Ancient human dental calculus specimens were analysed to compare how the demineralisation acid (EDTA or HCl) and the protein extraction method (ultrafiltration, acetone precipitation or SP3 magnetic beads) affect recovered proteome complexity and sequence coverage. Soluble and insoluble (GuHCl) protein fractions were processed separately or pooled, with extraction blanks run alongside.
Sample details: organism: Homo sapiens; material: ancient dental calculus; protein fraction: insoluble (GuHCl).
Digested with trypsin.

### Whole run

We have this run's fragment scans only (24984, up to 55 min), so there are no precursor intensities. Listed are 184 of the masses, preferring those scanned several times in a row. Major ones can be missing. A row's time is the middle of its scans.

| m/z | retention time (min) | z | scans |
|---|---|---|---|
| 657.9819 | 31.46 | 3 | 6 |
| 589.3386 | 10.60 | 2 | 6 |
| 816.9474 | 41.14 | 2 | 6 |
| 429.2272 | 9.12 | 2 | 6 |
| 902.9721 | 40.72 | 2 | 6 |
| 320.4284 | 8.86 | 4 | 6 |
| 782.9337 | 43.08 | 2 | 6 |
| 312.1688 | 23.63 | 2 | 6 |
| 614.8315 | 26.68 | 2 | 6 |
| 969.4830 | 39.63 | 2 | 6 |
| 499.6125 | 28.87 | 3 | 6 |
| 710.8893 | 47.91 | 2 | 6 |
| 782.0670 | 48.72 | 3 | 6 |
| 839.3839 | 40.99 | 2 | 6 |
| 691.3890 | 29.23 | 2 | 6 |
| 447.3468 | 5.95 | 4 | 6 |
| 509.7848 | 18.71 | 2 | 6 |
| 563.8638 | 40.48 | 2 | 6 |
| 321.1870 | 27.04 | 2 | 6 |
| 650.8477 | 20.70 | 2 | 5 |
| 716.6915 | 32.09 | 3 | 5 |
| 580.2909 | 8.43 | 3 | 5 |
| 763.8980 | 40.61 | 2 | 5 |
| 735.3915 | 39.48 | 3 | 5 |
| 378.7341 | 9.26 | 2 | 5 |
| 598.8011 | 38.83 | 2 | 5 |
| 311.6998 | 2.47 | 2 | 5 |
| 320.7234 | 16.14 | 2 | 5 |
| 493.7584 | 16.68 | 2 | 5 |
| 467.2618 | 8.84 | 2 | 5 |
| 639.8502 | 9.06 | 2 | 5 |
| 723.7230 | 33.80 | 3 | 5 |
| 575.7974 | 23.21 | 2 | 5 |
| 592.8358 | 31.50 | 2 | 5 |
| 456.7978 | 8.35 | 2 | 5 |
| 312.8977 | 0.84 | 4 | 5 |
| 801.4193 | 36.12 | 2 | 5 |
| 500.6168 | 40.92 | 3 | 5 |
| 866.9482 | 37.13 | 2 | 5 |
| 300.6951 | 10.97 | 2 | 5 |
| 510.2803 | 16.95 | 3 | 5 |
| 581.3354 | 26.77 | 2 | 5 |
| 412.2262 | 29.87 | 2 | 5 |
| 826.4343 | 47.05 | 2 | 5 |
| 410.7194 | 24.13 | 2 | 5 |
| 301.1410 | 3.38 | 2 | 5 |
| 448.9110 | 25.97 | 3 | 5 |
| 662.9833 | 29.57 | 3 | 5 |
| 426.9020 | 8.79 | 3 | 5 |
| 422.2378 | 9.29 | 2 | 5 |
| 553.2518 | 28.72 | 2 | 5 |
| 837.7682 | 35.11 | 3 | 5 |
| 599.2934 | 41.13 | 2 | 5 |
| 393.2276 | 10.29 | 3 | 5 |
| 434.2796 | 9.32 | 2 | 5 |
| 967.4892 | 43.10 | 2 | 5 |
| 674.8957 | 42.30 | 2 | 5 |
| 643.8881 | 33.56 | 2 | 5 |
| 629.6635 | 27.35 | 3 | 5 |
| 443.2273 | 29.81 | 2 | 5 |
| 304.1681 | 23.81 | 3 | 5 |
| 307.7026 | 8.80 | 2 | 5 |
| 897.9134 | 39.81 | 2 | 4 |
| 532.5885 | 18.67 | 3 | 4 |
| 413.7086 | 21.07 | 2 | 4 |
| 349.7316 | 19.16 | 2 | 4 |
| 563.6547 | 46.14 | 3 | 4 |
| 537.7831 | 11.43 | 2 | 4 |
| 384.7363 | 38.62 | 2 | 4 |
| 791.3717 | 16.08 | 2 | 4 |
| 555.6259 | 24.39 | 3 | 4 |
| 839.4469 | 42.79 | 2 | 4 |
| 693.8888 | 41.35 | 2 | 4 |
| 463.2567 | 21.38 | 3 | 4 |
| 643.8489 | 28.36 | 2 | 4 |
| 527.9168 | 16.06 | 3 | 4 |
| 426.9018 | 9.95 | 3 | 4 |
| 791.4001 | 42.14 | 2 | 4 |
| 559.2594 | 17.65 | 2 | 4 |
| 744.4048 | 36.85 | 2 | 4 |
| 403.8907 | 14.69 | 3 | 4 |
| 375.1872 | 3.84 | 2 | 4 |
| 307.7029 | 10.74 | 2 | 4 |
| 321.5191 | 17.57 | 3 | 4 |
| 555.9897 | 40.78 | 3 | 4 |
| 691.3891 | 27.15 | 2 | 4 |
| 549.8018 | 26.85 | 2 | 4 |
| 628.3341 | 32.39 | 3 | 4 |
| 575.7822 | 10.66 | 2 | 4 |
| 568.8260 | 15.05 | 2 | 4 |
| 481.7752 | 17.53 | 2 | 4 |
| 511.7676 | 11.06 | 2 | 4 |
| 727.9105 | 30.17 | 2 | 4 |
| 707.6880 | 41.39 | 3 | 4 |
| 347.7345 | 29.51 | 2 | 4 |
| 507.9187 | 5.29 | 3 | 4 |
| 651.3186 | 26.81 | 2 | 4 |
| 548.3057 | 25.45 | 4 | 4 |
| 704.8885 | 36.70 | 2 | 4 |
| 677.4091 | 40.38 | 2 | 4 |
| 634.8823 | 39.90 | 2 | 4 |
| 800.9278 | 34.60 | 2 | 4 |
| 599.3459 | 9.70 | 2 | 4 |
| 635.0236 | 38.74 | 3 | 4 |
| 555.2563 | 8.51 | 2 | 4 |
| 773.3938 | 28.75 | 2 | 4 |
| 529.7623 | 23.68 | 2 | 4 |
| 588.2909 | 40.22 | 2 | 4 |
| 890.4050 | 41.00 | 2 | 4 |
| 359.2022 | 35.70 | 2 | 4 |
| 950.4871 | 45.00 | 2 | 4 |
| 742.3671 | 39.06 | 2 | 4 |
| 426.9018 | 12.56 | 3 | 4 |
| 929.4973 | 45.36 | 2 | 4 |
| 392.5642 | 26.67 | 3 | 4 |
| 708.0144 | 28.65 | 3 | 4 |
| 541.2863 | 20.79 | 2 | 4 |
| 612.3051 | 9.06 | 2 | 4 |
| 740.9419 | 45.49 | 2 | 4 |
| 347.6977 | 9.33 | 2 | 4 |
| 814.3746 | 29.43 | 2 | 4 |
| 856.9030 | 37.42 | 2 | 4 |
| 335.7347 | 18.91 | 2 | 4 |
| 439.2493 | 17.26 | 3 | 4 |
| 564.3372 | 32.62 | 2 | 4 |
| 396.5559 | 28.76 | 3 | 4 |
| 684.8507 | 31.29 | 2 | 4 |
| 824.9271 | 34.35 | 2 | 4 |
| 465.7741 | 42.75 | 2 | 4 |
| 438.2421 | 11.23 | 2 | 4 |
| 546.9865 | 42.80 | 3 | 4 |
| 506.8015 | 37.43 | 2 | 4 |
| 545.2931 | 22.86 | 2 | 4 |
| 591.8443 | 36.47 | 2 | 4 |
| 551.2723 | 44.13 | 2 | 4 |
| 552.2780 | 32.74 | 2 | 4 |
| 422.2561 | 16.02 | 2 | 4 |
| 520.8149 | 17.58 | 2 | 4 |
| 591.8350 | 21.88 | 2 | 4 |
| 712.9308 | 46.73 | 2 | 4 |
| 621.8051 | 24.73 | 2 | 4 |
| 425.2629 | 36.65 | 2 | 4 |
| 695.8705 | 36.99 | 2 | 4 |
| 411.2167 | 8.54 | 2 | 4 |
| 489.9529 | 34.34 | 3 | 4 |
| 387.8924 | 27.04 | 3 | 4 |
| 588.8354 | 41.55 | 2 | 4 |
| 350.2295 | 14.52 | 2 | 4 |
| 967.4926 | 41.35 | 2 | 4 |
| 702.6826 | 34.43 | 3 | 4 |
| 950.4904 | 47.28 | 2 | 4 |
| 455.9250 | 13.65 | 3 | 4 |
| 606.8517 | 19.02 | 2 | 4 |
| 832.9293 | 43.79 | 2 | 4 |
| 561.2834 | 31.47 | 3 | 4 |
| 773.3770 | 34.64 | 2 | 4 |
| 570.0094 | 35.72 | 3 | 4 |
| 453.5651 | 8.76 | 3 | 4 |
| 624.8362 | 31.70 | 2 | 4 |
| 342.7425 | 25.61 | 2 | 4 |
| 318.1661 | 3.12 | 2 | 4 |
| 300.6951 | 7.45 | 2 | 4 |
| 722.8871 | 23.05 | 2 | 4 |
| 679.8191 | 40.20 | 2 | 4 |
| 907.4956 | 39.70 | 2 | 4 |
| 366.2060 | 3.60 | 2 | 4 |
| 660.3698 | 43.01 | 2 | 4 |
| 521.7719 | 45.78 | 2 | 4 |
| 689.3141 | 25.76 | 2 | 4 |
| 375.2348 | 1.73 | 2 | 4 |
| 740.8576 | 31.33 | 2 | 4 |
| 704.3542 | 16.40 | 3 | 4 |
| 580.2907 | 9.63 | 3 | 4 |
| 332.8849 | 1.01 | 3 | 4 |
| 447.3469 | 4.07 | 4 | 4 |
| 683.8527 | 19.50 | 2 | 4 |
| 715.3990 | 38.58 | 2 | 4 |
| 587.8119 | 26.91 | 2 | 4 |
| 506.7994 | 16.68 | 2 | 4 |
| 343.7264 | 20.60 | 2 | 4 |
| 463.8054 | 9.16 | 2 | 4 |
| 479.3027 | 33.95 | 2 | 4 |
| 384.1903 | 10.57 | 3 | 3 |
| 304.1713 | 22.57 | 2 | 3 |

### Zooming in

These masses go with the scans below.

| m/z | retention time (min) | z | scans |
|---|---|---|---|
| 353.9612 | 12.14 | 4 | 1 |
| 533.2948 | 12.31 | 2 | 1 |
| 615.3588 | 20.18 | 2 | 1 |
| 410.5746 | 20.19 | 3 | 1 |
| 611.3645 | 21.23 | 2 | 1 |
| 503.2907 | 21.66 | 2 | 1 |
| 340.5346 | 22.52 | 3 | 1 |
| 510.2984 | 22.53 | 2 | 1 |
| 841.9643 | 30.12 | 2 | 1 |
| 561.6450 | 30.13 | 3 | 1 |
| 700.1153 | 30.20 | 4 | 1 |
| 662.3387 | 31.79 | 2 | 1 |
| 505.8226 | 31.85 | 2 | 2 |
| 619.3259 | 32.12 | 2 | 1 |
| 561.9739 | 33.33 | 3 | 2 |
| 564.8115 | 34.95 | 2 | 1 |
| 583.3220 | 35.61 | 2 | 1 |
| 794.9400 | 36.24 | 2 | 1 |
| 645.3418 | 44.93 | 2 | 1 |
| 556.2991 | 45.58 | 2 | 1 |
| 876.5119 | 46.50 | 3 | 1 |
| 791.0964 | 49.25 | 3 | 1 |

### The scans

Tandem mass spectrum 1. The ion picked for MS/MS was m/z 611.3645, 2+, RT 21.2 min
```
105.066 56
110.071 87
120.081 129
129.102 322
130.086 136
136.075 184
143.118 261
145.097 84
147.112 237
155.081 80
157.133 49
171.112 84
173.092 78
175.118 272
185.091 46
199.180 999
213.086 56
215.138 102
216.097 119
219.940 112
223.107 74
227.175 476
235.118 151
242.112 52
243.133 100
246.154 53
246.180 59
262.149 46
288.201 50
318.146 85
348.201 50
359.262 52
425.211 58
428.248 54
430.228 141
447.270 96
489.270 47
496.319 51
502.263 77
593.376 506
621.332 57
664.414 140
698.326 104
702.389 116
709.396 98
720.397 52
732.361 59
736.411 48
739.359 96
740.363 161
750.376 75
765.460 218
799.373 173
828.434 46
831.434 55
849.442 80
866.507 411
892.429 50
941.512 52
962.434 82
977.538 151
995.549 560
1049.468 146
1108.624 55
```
Putative peptide: LLQ(deam)TTAPHLVK
ID confidence: almost certain, 99%
Next best: -
Assignments:
110.071: immonium H
129.102: y1-H2O
130.086: y1-NH3
145.097: int(TA-CO)
147.112: y1
155.081: int(TA-H2O)
173.092: int(TA)
199.180: a2
215.138: int(LQ(deam)-CO)
227.175: b2
235.118: int(PH)
243.133: int(LQ(deam))
246.180: y2
348.201: int(PHL)
359.262: y3
447.270: int(PHLV)
489.270: y9-H2O++
496.319: y4
593.376: y5
664.414: y6
765.460: y7
866.507: y8
977.538: y9-H2O
995.549: y9
1108.624: y10

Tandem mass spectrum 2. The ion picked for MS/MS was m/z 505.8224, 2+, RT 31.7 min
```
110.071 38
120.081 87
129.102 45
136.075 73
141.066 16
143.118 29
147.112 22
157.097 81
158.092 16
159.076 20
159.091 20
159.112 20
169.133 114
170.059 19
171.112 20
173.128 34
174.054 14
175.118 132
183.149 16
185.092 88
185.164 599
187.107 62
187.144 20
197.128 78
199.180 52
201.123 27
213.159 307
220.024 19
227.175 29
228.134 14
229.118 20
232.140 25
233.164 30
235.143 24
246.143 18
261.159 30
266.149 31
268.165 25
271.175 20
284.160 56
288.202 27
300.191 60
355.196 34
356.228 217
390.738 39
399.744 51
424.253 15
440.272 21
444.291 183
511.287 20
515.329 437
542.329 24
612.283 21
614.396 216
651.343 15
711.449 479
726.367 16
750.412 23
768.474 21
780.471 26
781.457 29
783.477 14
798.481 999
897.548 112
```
Putative peptide: IVSPVAGVLR
ID confidence: almost certain, 98%
Next best: -
Assignments:
129.102: int(GV-CO)
143.118: int(VA-CO)
157.097: int(GV)
158.092: y1-NH3
159.112: int(VS-CO)
169.133: int(PV-CO)
171.112: int(VA)
175.118: y1
185.092: int(SP)
185.164: a2
187.107: int(VS)
197.128: int(PV)
213.159: b2
228.134: int(VAG)
266.149: int(VSP-H2O)
268.165: int(PVA)
271.175: y2-NH3
284.160: int(VSP)
288.202: y2
300.191: b3
355.196: int(SPVA)
356.228: y7++
390.738: y8-H2O++
399.744: y8++
424.253: int(PVAGV)
440.272: y9-H2O++
444.291: y4
515.329: y5
614.396: y6
711.449: y7
780.471: y8-H2O
781.457: y8-NH3
798.481: y8
897.548: y9

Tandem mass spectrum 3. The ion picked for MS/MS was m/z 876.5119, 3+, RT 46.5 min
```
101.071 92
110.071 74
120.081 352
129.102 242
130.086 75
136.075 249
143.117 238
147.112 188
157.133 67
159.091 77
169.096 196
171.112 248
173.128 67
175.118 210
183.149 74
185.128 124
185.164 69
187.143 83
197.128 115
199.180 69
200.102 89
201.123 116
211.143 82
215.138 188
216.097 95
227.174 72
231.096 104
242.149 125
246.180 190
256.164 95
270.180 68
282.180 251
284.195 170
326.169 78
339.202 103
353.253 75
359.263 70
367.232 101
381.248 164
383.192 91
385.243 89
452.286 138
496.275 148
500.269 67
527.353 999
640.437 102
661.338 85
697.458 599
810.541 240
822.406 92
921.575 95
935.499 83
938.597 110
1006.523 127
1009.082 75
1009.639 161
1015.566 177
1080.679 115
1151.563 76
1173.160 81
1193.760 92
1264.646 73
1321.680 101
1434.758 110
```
Putative peptide: GIITEVGGPTSHTAILAAQLGIPAIVK
ID confidence: almost certain, 99%
Next best: -
Assignments:
101.071: immonium Q
110.071: immonium H
129.102: y1-H2O
130.086: y1-NH3
143.117: a2
147.112: y1
157.133: int(AI-CO)
169.096: int(PA)
171.112: b2
183.149: int(IP-CO)
185.128: int(AI)
187.143: int(IT-CO)
197.128: int(IT-H2O)
199.180: int(II-CO)
200.102: int(AQ)
211.143: int(IP)
215.138: int(IT)
227.174: int(II)
231.096: int(TE)
242.149: int(QL)
246.180: y2
256.164: int(LAA)
282.180: int(IPA)
284.195: b3
339.202: int(GIPA)
359.263: y3
367.232: b4-H2O
381.248: int(LGIP)
385.243: b4
496.275: b5-H2O
527.353: y5
640.437: y6
661.338: b14++
697.458: y7
810.541: y8
921.575: y9-NH3
938.597: y9
1009.639: y10
1080.679: y11
1193.760: y12
1321.680: b14
1434.758: b15

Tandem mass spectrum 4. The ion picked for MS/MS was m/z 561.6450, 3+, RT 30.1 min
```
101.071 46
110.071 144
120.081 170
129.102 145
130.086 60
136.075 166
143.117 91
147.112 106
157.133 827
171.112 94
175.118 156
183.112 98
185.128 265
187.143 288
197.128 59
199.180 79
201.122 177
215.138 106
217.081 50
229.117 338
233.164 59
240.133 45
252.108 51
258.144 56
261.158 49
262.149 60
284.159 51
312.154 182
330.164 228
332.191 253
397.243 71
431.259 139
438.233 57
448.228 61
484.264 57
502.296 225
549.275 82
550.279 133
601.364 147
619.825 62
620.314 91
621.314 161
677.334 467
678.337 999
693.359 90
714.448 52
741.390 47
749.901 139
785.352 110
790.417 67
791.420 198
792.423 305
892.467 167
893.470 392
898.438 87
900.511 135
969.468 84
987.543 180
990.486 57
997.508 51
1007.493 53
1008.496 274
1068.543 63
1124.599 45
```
Putative peptide: AIIFNHSGEIVAVGQK
ID confidence: almost certain, 99%
Next best: -
Assignments:
101.071: immonium Q
110.071: immonium H
120.081: immonium F
129.102: y1-H2O
130.086: y1-NH3
147.112: y1
157.133: a2
185.128: b2
258.144: y2-NH3
332.191: y3
431.259: y4
502.296: y5
601.364: y6
619.825: y12++
693.359: y13++
714.448: y7
741.390: y14-NH3++
749.901: y14++
900.511: y9
969.468: b9
987.543: y10
1124.599: y11

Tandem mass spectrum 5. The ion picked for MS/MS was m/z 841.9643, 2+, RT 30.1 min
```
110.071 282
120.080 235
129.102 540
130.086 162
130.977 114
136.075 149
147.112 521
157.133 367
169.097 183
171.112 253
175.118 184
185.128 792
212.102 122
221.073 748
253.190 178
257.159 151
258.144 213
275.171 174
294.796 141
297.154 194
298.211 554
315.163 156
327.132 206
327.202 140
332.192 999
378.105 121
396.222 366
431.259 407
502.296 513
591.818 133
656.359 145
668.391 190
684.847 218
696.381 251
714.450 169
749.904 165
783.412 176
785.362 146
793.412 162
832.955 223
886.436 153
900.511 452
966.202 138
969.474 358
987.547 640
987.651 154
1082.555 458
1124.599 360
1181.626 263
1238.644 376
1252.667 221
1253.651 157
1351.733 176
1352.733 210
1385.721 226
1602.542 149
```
The same neutral mass as scan 4, at another charge and at about the same time. Shared peaks include scan 4's y3, y4, y5, y7, y9, y10, y11 and y14++.
Putative peptide: AIIFNHSGEIVAVGQK
ID confidence: almost certain, 99%
Next best: -
Assignments:
110.071: immonium H
120.080: immonium F
129.102: y1-H2O
130.086: y1-NH3
147.112: y1
157.133: a2
171.112: int(VA)
185.128: b2
257.159: y2-H2O
258.144: y2-NH3
275.171: y2
298.211: b3
315.163: y3-NH3
327.202: int(VAVG)
332.192: y3
431.259: y4
502.296: y5
684.847: y13-NH3++
696.381: b6
714.450: y7
749.904: y14++
783.412: b7
832.955: p-H2O++
900.511: y9
969.474: b9
987.547: y10
1082.555: b10
1124.599: y11
1181.626: b11
1238.644: y12
1252.667: b12
1351.733: b13
1352.733: b13 isotope
1385.721: y13

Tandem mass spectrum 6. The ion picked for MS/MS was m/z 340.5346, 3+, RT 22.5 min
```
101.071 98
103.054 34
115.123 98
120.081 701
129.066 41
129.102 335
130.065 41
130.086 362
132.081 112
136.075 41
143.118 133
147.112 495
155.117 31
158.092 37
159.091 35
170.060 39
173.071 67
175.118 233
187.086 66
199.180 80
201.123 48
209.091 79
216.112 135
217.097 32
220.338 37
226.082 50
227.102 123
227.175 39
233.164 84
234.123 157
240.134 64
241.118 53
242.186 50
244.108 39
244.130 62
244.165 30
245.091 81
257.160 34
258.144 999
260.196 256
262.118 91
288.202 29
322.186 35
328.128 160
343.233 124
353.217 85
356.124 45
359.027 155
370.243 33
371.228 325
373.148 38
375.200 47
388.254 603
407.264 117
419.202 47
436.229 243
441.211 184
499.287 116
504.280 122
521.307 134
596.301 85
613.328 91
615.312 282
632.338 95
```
Putative peptide: no confident match

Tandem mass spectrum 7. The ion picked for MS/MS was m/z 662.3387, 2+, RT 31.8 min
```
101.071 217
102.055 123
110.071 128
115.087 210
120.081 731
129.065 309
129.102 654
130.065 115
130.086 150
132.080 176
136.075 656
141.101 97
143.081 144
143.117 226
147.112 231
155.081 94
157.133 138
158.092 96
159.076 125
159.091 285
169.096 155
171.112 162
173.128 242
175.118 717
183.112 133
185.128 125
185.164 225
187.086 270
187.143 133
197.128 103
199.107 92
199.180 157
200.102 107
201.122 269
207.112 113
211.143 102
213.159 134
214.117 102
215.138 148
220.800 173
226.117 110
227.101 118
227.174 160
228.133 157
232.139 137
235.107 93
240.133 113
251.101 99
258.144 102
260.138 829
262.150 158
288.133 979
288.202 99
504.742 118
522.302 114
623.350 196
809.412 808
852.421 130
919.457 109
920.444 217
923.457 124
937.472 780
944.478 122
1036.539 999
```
Putative peptide: TWVQGETFVTR
ID confidence: almost certain, 99%
Next best: -
Assignments:
101.071: immonium Q
102.055: immonium E
120.081: immonium F
158.092: y1-NH3
159.091: immonium W
173.128: int(VT-CO)
175.118: y1
183.112: int(VT-H2O)
201.122: int(VT)
228.133: int(VQ)
260.138: a2
288.133: b2
522.302: y4
623.350: y5
809.412: y7
919.457: y8-H2O
920.444: y8-NH3
937.472: y8
1036.539: y9

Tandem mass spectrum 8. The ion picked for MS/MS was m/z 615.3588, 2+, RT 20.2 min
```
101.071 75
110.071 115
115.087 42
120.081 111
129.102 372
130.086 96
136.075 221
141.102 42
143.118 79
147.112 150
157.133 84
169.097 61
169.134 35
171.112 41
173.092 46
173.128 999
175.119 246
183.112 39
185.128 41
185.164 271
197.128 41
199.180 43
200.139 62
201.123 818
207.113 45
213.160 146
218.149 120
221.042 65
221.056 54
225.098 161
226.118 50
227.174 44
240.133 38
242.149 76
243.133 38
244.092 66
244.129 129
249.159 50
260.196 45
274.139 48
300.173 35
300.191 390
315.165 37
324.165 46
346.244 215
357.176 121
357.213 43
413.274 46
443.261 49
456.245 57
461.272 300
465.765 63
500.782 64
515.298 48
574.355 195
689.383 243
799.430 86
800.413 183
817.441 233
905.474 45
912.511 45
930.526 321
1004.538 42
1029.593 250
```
Putative peptide: SIVLQDIN(deam)KAK
ID confidence: almost certain, 99%
Next best: -
Assignments:
101.071: immonium Q
129.102: y1-H2O
130.086: y1-NH3
147.112: y1
173.128: a2
183.112: b2-H2O
185.164: int(IV-CO)
200.139: y2-H2O
201.123: b2
213.160: int(IV)
218.149: y2
242.149: int(LQ)
244.092: int(QD)
244.129: int(N(deam)K)
300.191: b3
315.165: int(N(deam)KA)
346.244: y3
357.176: int(LQD)
357.213: int(IN(deam)K)
413.274: b4
443.261: y4-H2O
456.245: int(VLQD)
461.272: y4
465.765: y8++
515.298: y9++
574.355: y5
689.383: y6
799.430: y7-H2O
800.413: y7-NH3
817.441: y7
912.511: y8-H2O
930.526: y8
1029.593: y9

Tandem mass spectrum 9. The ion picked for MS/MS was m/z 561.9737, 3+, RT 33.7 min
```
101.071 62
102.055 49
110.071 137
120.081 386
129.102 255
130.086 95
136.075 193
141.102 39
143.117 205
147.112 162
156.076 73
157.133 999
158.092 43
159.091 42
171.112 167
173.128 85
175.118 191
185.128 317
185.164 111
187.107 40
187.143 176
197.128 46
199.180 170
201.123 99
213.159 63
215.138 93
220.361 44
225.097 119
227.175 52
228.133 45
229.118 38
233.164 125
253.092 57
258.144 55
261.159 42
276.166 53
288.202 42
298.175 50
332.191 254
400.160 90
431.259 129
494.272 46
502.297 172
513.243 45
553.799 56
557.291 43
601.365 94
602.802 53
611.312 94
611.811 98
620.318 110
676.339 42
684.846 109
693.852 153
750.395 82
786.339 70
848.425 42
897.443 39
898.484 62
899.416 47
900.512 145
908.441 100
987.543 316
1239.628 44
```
Relative to scan 5, this peptide measures about 0.99 Da heavier. Shared peaks include scan 5's b2, y1, y3, y4, y5, y9 and y10. Shifted by that mass, divided by the ion's charge: that scan's y12 to 1239.628, y14++ to 750.395.
Putative peptide: AIIFN(deam)HSGEIVAVGQK
ID confidence: highly likely, 95%
Next best: -
Assignments:
101.071: immonium Q
102.055: immonium E
110.071: immonium H
120.081: immonium F
129.102: y1-H2O
130.086: y1-NH3
143.117: int(VA-CO)
147.112: y1
157.133: a2
171.112: int(VA)
185.128: b2
185.164: int(IV-CO)
199.180: int(II-CO)
213.159: int(IV)
225.097: int(HS)
227.175: int(II)
228.133: int(AVG)
233.164: int(IF-CO)
253.092: int(N(deam)H)
258.144: y2-NH3
261.159: int(IF)
332.191: y3
400.160: int(FN(deam)H)
431.259: y4
494.272: y10++
502.297: y5
513.243: int(IFN(deam)H)
553.799: y11-H2O++
601.365: y6
611.312: y12-H2O++
611.811: y12-H2O++ isotope
620.318: y12++
684.846: y13-H2O++
693.852: y13++
750.395: y14++
900.512: y9
987.543: y10
1239.628: y12

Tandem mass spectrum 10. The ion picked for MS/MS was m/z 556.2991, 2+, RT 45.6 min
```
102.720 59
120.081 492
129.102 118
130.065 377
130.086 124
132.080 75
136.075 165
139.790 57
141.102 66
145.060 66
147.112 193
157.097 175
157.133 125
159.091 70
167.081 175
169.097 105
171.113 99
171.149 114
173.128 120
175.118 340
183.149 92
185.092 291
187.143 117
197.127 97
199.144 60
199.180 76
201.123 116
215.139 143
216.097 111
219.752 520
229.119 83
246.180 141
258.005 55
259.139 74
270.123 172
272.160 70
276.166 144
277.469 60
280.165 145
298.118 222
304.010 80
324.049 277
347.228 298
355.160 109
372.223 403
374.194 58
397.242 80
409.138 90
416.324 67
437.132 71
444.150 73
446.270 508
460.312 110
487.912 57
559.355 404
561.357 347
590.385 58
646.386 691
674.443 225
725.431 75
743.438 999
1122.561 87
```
Putative peptide: (pyro)-QWAPSLGLTR
ID confidence: almost certain, 99%
Next best: -
Assignments:
159.091: immonium W
175.118: y1
259.139: y2-NH3
270.123: a2
272.160: int(GLT)
276.166: y2
298.118: b2
372.223: y7++
446.270: y4
559.355: y5
646.386: y6
725.431: y7-H2O
743.438: y7

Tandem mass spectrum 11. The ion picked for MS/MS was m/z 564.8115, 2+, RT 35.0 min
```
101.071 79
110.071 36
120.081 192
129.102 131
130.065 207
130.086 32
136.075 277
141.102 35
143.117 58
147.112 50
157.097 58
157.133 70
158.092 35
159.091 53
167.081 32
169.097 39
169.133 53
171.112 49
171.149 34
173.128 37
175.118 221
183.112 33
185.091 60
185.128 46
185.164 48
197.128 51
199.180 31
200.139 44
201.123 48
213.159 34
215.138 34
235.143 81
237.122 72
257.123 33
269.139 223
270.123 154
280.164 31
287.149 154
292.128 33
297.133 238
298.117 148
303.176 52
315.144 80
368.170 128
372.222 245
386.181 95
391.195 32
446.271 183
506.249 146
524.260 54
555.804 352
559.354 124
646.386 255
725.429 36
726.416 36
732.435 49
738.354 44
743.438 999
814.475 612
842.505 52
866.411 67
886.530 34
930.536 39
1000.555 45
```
Relative to scan 10, the neutral mass is about 17.02 Da heavier. Shared peaks include scan 10's y1, y4, y5, y6, y7 and y7++. Moved by the same mass: scan 10's b2 to 315.144.
Putative peptide: QWAPSLGLTR
ID confidence: almost certain, 99%
Next best: -
Assignments:
101.071: a1
141.102: int(AP-CO)
143.117: int(LG-CO)
157.097: int(PS-CO)
158.092: y1-NH3
159.091: immonium W
167.081: int(PS-H2O)
169.097: int(AP)
171.112: int(LG)
173.128: int(SL-CO)
175.118: y1
183.112: int(SL-H2O)
185.091: int(PS)
197.128: int(LT-H2O)
201.123: int(SL)
215.138: int(LT)
287.149: a2
297.133: b2-H2O
298.117: b2-NH3
315.144: b2
368.170: b3-H2O
372.222: y7++
386.181: b3
446.271: y4
555.804: p-H2O++
559.354: y5
646.386: y6
725.429: y7-H2O
726.416: y7-NH3
743.438: y7
814.475: y8
1000.555: y9

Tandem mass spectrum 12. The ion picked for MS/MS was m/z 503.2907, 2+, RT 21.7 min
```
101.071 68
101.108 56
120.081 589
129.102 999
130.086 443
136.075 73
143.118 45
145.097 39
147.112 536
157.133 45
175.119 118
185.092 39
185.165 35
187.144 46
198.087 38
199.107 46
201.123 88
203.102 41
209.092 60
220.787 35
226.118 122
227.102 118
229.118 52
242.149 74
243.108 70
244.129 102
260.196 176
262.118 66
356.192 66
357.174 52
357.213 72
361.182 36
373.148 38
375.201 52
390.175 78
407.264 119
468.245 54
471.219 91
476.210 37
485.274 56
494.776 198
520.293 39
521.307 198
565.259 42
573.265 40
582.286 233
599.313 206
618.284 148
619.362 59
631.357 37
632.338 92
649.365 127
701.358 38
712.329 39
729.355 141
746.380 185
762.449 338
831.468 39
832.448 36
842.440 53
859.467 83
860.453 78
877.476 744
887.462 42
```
Putative peptide: KDLQNFLK
ID confidence: almost certain, 99%
Next best: -
Assignments:
101.071: immonium Q
101.108: a1
120.081: immonium F
129.102: y1-H2O
130.086: y1-NH3
147.112: y1
201.123: int(DL-CO)
226.118: b2-H2O
227.102: b2-NH3
229.118: int(DL)
242.149: int(LQ)
243.108: int(QN)
244.129: b2
260.196: y2
262.118: int(NF)
356.192: int(LQN)
357.174: int(DLQ)
357.213: b3
375.201: int(NFL)
390.175: int(QNF)
407.264: y3
468.245: b4-NH3
471.219: int(DLQN)
485.274: b4
494.776: p-NH3++
521.307: y4
582.286: b5-NH3
599.313: b5
632.338: y5-NH3
649.365: y5
729.355: b6-NH3
746.380: b6
762.449: y6
831.468: a7
842.440: b7-NH3
859.467: b7
860.453: y7-NH3
877.476: y7

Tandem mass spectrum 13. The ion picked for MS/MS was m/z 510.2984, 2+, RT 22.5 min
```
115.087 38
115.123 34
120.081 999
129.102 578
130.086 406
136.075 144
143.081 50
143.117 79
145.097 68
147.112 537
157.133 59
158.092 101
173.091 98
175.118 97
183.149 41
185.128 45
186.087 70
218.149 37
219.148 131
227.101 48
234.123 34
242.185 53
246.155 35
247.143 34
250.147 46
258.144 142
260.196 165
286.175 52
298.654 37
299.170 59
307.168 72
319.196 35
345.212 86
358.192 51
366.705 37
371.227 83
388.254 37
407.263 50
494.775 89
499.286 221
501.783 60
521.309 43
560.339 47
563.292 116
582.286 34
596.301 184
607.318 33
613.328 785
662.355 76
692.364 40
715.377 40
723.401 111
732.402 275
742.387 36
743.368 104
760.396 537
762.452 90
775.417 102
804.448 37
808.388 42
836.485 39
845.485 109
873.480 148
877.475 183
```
Putative peptide: unidentified

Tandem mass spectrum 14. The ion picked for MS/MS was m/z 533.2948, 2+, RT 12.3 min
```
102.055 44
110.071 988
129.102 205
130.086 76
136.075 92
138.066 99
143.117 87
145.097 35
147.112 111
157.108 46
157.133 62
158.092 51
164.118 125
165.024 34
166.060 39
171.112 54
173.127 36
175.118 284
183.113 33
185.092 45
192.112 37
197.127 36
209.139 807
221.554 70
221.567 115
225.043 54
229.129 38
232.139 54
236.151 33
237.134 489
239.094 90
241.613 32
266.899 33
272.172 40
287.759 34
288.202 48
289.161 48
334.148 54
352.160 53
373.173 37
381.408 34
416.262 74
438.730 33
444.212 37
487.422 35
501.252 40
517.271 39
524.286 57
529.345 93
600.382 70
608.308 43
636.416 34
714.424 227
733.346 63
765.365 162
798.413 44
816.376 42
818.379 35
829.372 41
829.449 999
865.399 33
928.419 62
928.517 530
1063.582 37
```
Putative peptide: HVDNALAVAR
ID confidence: almost certain, 99%
Next best: -
Assignments:
110.071: immonium H
143.117: int(AV-CO)
157.108: y1-H2O
158.092: y1-NH3
171.112: int(AV)
175.118: y1
209.139: a2
229.129: y2-NH3
237.134: b2
334.148: b3-H2O
352.160: b3
416.262: y4
524.286: p-H2O++
529.345: y5
600.382: y6
714.424: y7
829.449: y8
928.517: y9

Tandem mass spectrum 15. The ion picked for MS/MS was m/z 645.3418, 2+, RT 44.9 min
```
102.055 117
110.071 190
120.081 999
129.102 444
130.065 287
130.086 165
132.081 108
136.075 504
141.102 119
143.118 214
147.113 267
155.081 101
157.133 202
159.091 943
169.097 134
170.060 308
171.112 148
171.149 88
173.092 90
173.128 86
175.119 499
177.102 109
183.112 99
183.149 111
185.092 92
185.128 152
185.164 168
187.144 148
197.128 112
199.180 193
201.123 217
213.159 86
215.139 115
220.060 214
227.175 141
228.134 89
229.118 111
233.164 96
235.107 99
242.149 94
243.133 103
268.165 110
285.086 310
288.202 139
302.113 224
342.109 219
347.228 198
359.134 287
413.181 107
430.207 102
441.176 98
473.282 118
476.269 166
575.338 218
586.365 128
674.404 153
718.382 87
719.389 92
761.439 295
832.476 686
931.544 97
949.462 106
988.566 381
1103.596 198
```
Putative peptide: WDGVASVVESLK
ID confidence: almost certain, 99%
Next best: -
Assignments:
102.055: immonium E
129.102: y1-H2O
130.086: y1-NH3
147.113: y1
159.091: immonium W
228.134: int(GVA)
302.113: b2
347.228: y3
359.134: b3
476.269: y4
575.338: y5
674.404: y6
761.439: y7
832.476: y8
931.544: y9
988.566: y10
1103.596: y11

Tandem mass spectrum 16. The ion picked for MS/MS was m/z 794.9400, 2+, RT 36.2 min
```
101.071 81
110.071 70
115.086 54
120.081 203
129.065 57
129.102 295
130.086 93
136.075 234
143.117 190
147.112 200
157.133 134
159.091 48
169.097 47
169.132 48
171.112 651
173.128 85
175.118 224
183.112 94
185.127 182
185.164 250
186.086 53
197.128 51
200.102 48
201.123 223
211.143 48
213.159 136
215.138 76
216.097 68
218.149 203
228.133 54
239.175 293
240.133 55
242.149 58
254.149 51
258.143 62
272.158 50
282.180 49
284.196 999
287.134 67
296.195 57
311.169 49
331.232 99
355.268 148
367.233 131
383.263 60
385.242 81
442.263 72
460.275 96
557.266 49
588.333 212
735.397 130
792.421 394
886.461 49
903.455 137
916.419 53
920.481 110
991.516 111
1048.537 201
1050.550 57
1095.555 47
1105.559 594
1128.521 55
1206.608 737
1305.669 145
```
Putative peptide: VALVTGGAQGFGAEIAK
ID confidence: almost certain, 99%
Next best: -
Assignments:
101.071: immonium Q
120.081: immonium F
129.065: int(GA)
129.102: y1-H2O
130.086: y1-NH3
143.117: a2
147.112: y1
157.133: int(AL-CO)
171.112: b2
185.127: int(AL)
185.164: int(LV-CO)
186.086: int(QG)
200.102: int(AQ)
201.123: y2-NH3
213.159: int(LV)
216.097: int(TGG)
218.149: y2
240.133: int(VTG-H2O)
258.143: int(VTG)
284.196: b3
287.134: int(TGGA)
331.232: y3
355.268: a4
383.263: b4
385.242: int(ALVT)
442.263: y4-H2O
460.275: y4
588.333: y6
735.397: y7
792.421: y8
903.455: y9-NH3
920.481: y9
991.516: y10
1048.537: y11
1105.559: y12
1206.608: y13
1305.669: y14

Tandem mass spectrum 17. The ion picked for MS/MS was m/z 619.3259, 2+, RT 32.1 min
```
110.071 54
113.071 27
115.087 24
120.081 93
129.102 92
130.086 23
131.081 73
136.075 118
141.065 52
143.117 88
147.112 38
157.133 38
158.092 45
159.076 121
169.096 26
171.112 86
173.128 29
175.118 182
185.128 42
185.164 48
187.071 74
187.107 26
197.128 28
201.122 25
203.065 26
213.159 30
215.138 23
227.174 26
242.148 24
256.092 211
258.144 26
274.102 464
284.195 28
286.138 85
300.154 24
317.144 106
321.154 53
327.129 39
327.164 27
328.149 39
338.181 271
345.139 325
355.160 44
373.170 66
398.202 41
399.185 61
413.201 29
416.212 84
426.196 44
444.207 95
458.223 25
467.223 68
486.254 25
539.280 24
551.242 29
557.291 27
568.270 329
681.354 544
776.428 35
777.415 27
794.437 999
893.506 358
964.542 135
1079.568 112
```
Putative peptide: ASDAVLLTEYR
ID confidence: almost certain, 99%
Next best: -
Assignments:
131.081: a2
136.075: immonium Y
141.065: b2-H2O
143.117: int(AV-CO)
158.092: y1-NH3
159.076: b2
171.112: int(AV)
175.118: y1
185.164: int(VL-CO)
187.071: int(DA)
197.128: int(LT-H2O)
203.065: int(SD)
213.159: int(VL)
215.138: int(LT)
227.174: int(LL)
256.092: b3-H2O
274.102: b3
284.195: int(AVL)
286.138: int(DAV)
317.144: a4
321.154: y2-NH3
327.129: b4-H2O
338.181: y2
345.139: b4
373.170: int(SDAV)
416.212: a5
426.196: b5-H2O
444.207: b5
467.223: y3
539.280: b6-H2O
551.242: y4-NH3
557.291: b6
568.270: y4
681.354: y5
776.428: y6-H2O
777.415: y6-NH3
794.437: y6
893.506: y7
964.542: y8
1079.568: y9

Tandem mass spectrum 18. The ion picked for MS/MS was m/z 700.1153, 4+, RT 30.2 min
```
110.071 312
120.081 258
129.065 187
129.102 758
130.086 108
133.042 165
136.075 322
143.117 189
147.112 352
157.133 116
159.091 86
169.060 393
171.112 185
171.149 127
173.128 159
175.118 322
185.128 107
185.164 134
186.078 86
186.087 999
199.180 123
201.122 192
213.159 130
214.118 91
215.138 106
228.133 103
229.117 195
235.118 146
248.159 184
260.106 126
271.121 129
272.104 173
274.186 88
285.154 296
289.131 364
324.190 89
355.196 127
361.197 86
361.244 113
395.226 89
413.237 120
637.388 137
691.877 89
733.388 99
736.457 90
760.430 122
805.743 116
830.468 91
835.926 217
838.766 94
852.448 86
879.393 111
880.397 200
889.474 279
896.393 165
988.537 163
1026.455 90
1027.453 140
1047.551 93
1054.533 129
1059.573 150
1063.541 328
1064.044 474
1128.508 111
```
Putative peptide: no reliable match

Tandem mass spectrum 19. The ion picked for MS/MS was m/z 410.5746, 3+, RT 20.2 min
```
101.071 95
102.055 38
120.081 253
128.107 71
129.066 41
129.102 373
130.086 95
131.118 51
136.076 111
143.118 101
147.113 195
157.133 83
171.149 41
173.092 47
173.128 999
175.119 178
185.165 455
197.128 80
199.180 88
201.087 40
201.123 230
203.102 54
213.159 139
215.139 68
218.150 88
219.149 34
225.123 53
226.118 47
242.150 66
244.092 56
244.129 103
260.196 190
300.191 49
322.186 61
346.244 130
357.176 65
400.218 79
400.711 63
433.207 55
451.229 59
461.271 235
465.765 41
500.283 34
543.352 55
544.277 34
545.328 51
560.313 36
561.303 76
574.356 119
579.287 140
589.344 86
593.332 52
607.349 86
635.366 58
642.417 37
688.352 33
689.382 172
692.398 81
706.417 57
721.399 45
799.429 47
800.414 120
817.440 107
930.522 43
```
The same neutral mass as scan 8, in a different charge state and at about the same time. Recurring here: that scan's y2, y3, y4, y5, y6, y7, y8 and y8++.
Putative peptide: SIVLQDIN(deam)KAK
ID confidence: almost certain, 99%
Next best: -
Assignments:
101.071: immonium Q
129.102: y1-H2O
130.086: y1-NH3
147.113: y1
173.128: a2
185.165: int(IV-CO)
201.123: b2
213.159: int(IV)
218.150: y2
242.150: int(LQ)
244.092: int(QD)
244.129: int(N(deam)K)
300.191: b3
346.244: y3
357.176: int(LQD)
400.218: y7-H2O++
400.711: y7-NH3++
461.271: y4
465.765: y8++
574.356: y5
689.382: y6
799.429: y7-H2O
800.414: y7-NH3
817.440: y7
930.522: y8

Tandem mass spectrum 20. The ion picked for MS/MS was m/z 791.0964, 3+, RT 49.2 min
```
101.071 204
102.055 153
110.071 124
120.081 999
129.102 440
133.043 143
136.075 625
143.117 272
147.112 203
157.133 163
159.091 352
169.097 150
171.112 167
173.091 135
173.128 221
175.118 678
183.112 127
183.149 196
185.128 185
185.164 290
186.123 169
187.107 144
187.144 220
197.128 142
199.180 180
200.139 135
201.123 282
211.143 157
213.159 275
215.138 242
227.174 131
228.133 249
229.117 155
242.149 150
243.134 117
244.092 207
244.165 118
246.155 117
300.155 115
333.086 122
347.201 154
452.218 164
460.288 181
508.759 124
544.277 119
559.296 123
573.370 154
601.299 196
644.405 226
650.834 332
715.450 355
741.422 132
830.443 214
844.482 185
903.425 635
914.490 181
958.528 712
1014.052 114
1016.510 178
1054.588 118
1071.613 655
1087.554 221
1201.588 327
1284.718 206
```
Putative peptide: RTPGFTGADLANVLNEAALLTAR
ID confidence: almost certain, 99%
Next best: -
Assignments:
102.055: immonium E
120.081: immonium F
157.133: int(LA-CO)
173.091: int(TA)
175.118: y1
185.128: int(LA)
185.164: int(VL-CO)
187.144: int(LT-CO)
197.128: int(LT-H2O)
199.180: int(LL-CO)
200.139: int(LN-CO)
201.123: int(DL-CO)
213.159: int(VL)
215.138: int(LT)
227.174: int(LL)
228.133: int(LN)
229.117: int(DL)
244.092: int(NE)
246.155: y2
300.155: int(ADL)
347.201: y3
452.218: b9++
460.288: y4
508.759: b10++
544.277: b11++
559.296: b5
573.370: y5
601.299: b12++
644.405: y6
650.834: b13++
715.450: y7
844.482: y8
903.425: b9
958.528: y9
1016.510: b10
1054.588: y10-NH3
1071.613: y10
1087.554: b11
1201.588: b12
1284.718: y12

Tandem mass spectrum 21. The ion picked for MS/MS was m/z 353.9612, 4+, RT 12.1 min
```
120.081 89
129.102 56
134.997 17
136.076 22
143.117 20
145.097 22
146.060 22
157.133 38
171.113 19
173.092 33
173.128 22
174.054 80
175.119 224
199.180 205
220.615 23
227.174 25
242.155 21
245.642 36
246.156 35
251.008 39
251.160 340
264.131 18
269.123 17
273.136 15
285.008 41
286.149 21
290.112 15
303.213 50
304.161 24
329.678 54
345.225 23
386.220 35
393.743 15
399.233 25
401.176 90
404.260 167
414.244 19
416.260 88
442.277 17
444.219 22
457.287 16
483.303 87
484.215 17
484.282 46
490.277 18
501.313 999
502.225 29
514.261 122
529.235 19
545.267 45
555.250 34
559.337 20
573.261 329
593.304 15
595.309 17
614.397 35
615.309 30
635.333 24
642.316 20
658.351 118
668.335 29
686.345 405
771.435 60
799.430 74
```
Putative peptide: LIERN(deam)TAIPTKR
ID confidence: highly likely, 95%
Next best: -
Assignments:
145.097: int(TA-CO)
173.092: int(TA)
175.119: y1
199.180: a2
227.174: b2
242.155: y4-H2O++
251.160: y4++
286.149: int(ER)
303.213: y2
393.743: y7++
399.233: int(IER)
401.176: int(ERN(deam))
404.260: y3
444.219: int(RN(deam)TA)
483.303: y4-H2O
484.282: y4-NH3
501.313: y4
502.225: int(ERN(deam)T)
514.261: int(IERN(deam))
614.397: y5
771.435: a7
799.430: b7

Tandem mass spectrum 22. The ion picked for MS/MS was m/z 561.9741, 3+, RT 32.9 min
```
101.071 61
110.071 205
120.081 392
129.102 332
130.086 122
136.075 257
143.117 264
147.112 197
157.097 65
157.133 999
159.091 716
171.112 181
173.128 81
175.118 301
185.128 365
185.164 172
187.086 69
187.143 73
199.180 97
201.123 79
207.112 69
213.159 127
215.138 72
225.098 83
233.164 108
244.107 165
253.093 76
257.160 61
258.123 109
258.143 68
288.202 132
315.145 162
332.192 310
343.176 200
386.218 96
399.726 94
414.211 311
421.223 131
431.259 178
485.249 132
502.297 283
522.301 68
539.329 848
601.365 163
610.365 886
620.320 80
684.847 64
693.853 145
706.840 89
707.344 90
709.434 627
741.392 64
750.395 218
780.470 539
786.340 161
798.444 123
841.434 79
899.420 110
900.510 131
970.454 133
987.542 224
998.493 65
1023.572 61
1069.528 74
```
Same precursor as scan 9. Shared peaks include scan 9's y4, y5, y6, y9, y10, y12++, y13++ and y14++.
Putative peptide: AIIFN(deam)HSGEIVAVGQK
ID confidence: highly likely, 95%
Next best: -
Assignments:
101.071: immonium Q
110.071: immonium H
120.081: immonium F
129.102: y1-H2O
130.086: y1-NH3
147.112: y1
157.133: a2
185.128: b2
257.160: y2-H2O
258.143: y2-NH3
332.192: y3
431.259: y4
502.297: y5
601.365: y6
620.320: y12++
684.847: y13-H2O++
693.853: y13++
741.392: y14-H2O++
750.395: y14++
900.510: y9
970.454: b9
987.542: y10

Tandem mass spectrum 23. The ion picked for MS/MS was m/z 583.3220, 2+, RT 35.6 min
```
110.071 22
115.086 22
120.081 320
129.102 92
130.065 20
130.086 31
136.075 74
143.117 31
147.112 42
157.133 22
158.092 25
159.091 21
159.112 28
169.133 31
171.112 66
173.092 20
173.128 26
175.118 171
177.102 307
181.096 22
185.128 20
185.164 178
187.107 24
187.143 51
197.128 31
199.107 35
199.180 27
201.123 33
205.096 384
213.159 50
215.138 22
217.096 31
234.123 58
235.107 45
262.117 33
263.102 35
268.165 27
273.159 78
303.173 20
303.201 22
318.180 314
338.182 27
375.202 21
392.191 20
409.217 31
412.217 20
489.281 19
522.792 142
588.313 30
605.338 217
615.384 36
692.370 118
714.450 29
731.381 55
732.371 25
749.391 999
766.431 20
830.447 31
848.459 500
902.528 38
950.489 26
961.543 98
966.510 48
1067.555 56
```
Putative peptide: FDSTVEVVLR selected as M+1
ID confidence: less likely, 35%
Next best: other [more likely than not, 65%]
Assignments:
120.081: immonium F
158.092: y1-NH3
175.118: y1
235.107: a2
263.102: b2
615.384: y5
714.450: y6
902.528: y8

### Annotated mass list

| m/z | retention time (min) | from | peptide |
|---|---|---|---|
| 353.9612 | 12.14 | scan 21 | LIERN(deam)TAIPTKR |
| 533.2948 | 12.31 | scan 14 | HVDNALAVAR |
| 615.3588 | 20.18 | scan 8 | SIVLQDIN(deam)KAK |
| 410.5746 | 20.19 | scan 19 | SIVLQDIN(deam)KAK |
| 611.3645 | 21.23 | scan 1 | LLQ(deam)TTAPHLVK |
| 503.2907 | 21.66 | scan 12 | KDLQNFLK |
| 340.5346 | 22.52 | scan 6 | unassigned |
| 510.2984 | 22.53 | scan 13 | unassigned |
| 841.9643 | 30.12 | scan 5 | AIIFNHSGEIVAVGQK |
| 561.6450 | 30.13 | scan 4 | AIIFNHSGEIVAVGQK |
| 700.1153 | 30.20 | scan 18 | unassigned |
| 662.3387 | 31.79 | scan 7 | TWVQGETFVTR |
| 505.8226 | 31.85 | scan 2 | IVSPVAGVLR |
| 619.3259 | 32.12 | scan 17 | ASDAVLLTEYR |
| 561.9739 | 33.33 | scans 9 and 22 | AIIFN(deam)HSGEIVAVGQK |
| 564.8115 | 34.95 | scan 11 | QWAPSLGLTR |
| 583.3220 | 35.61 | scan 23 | FDSTVEVVLR selected as M+1 (only a guess) |
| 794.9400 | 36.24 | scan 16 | VALVTGGAQGFGAEIAK |
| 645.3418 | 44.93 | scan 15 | WDGVASVVESLK |
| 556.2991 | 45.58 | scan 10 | (pyro)-QWAPSLGLTR |
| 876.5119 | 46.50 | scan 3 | GIITEVGGPTSHTAILAAQLGIPAIVK |
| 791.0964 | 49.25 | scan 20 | RTPGFTGADLANVLNEAALLTAR |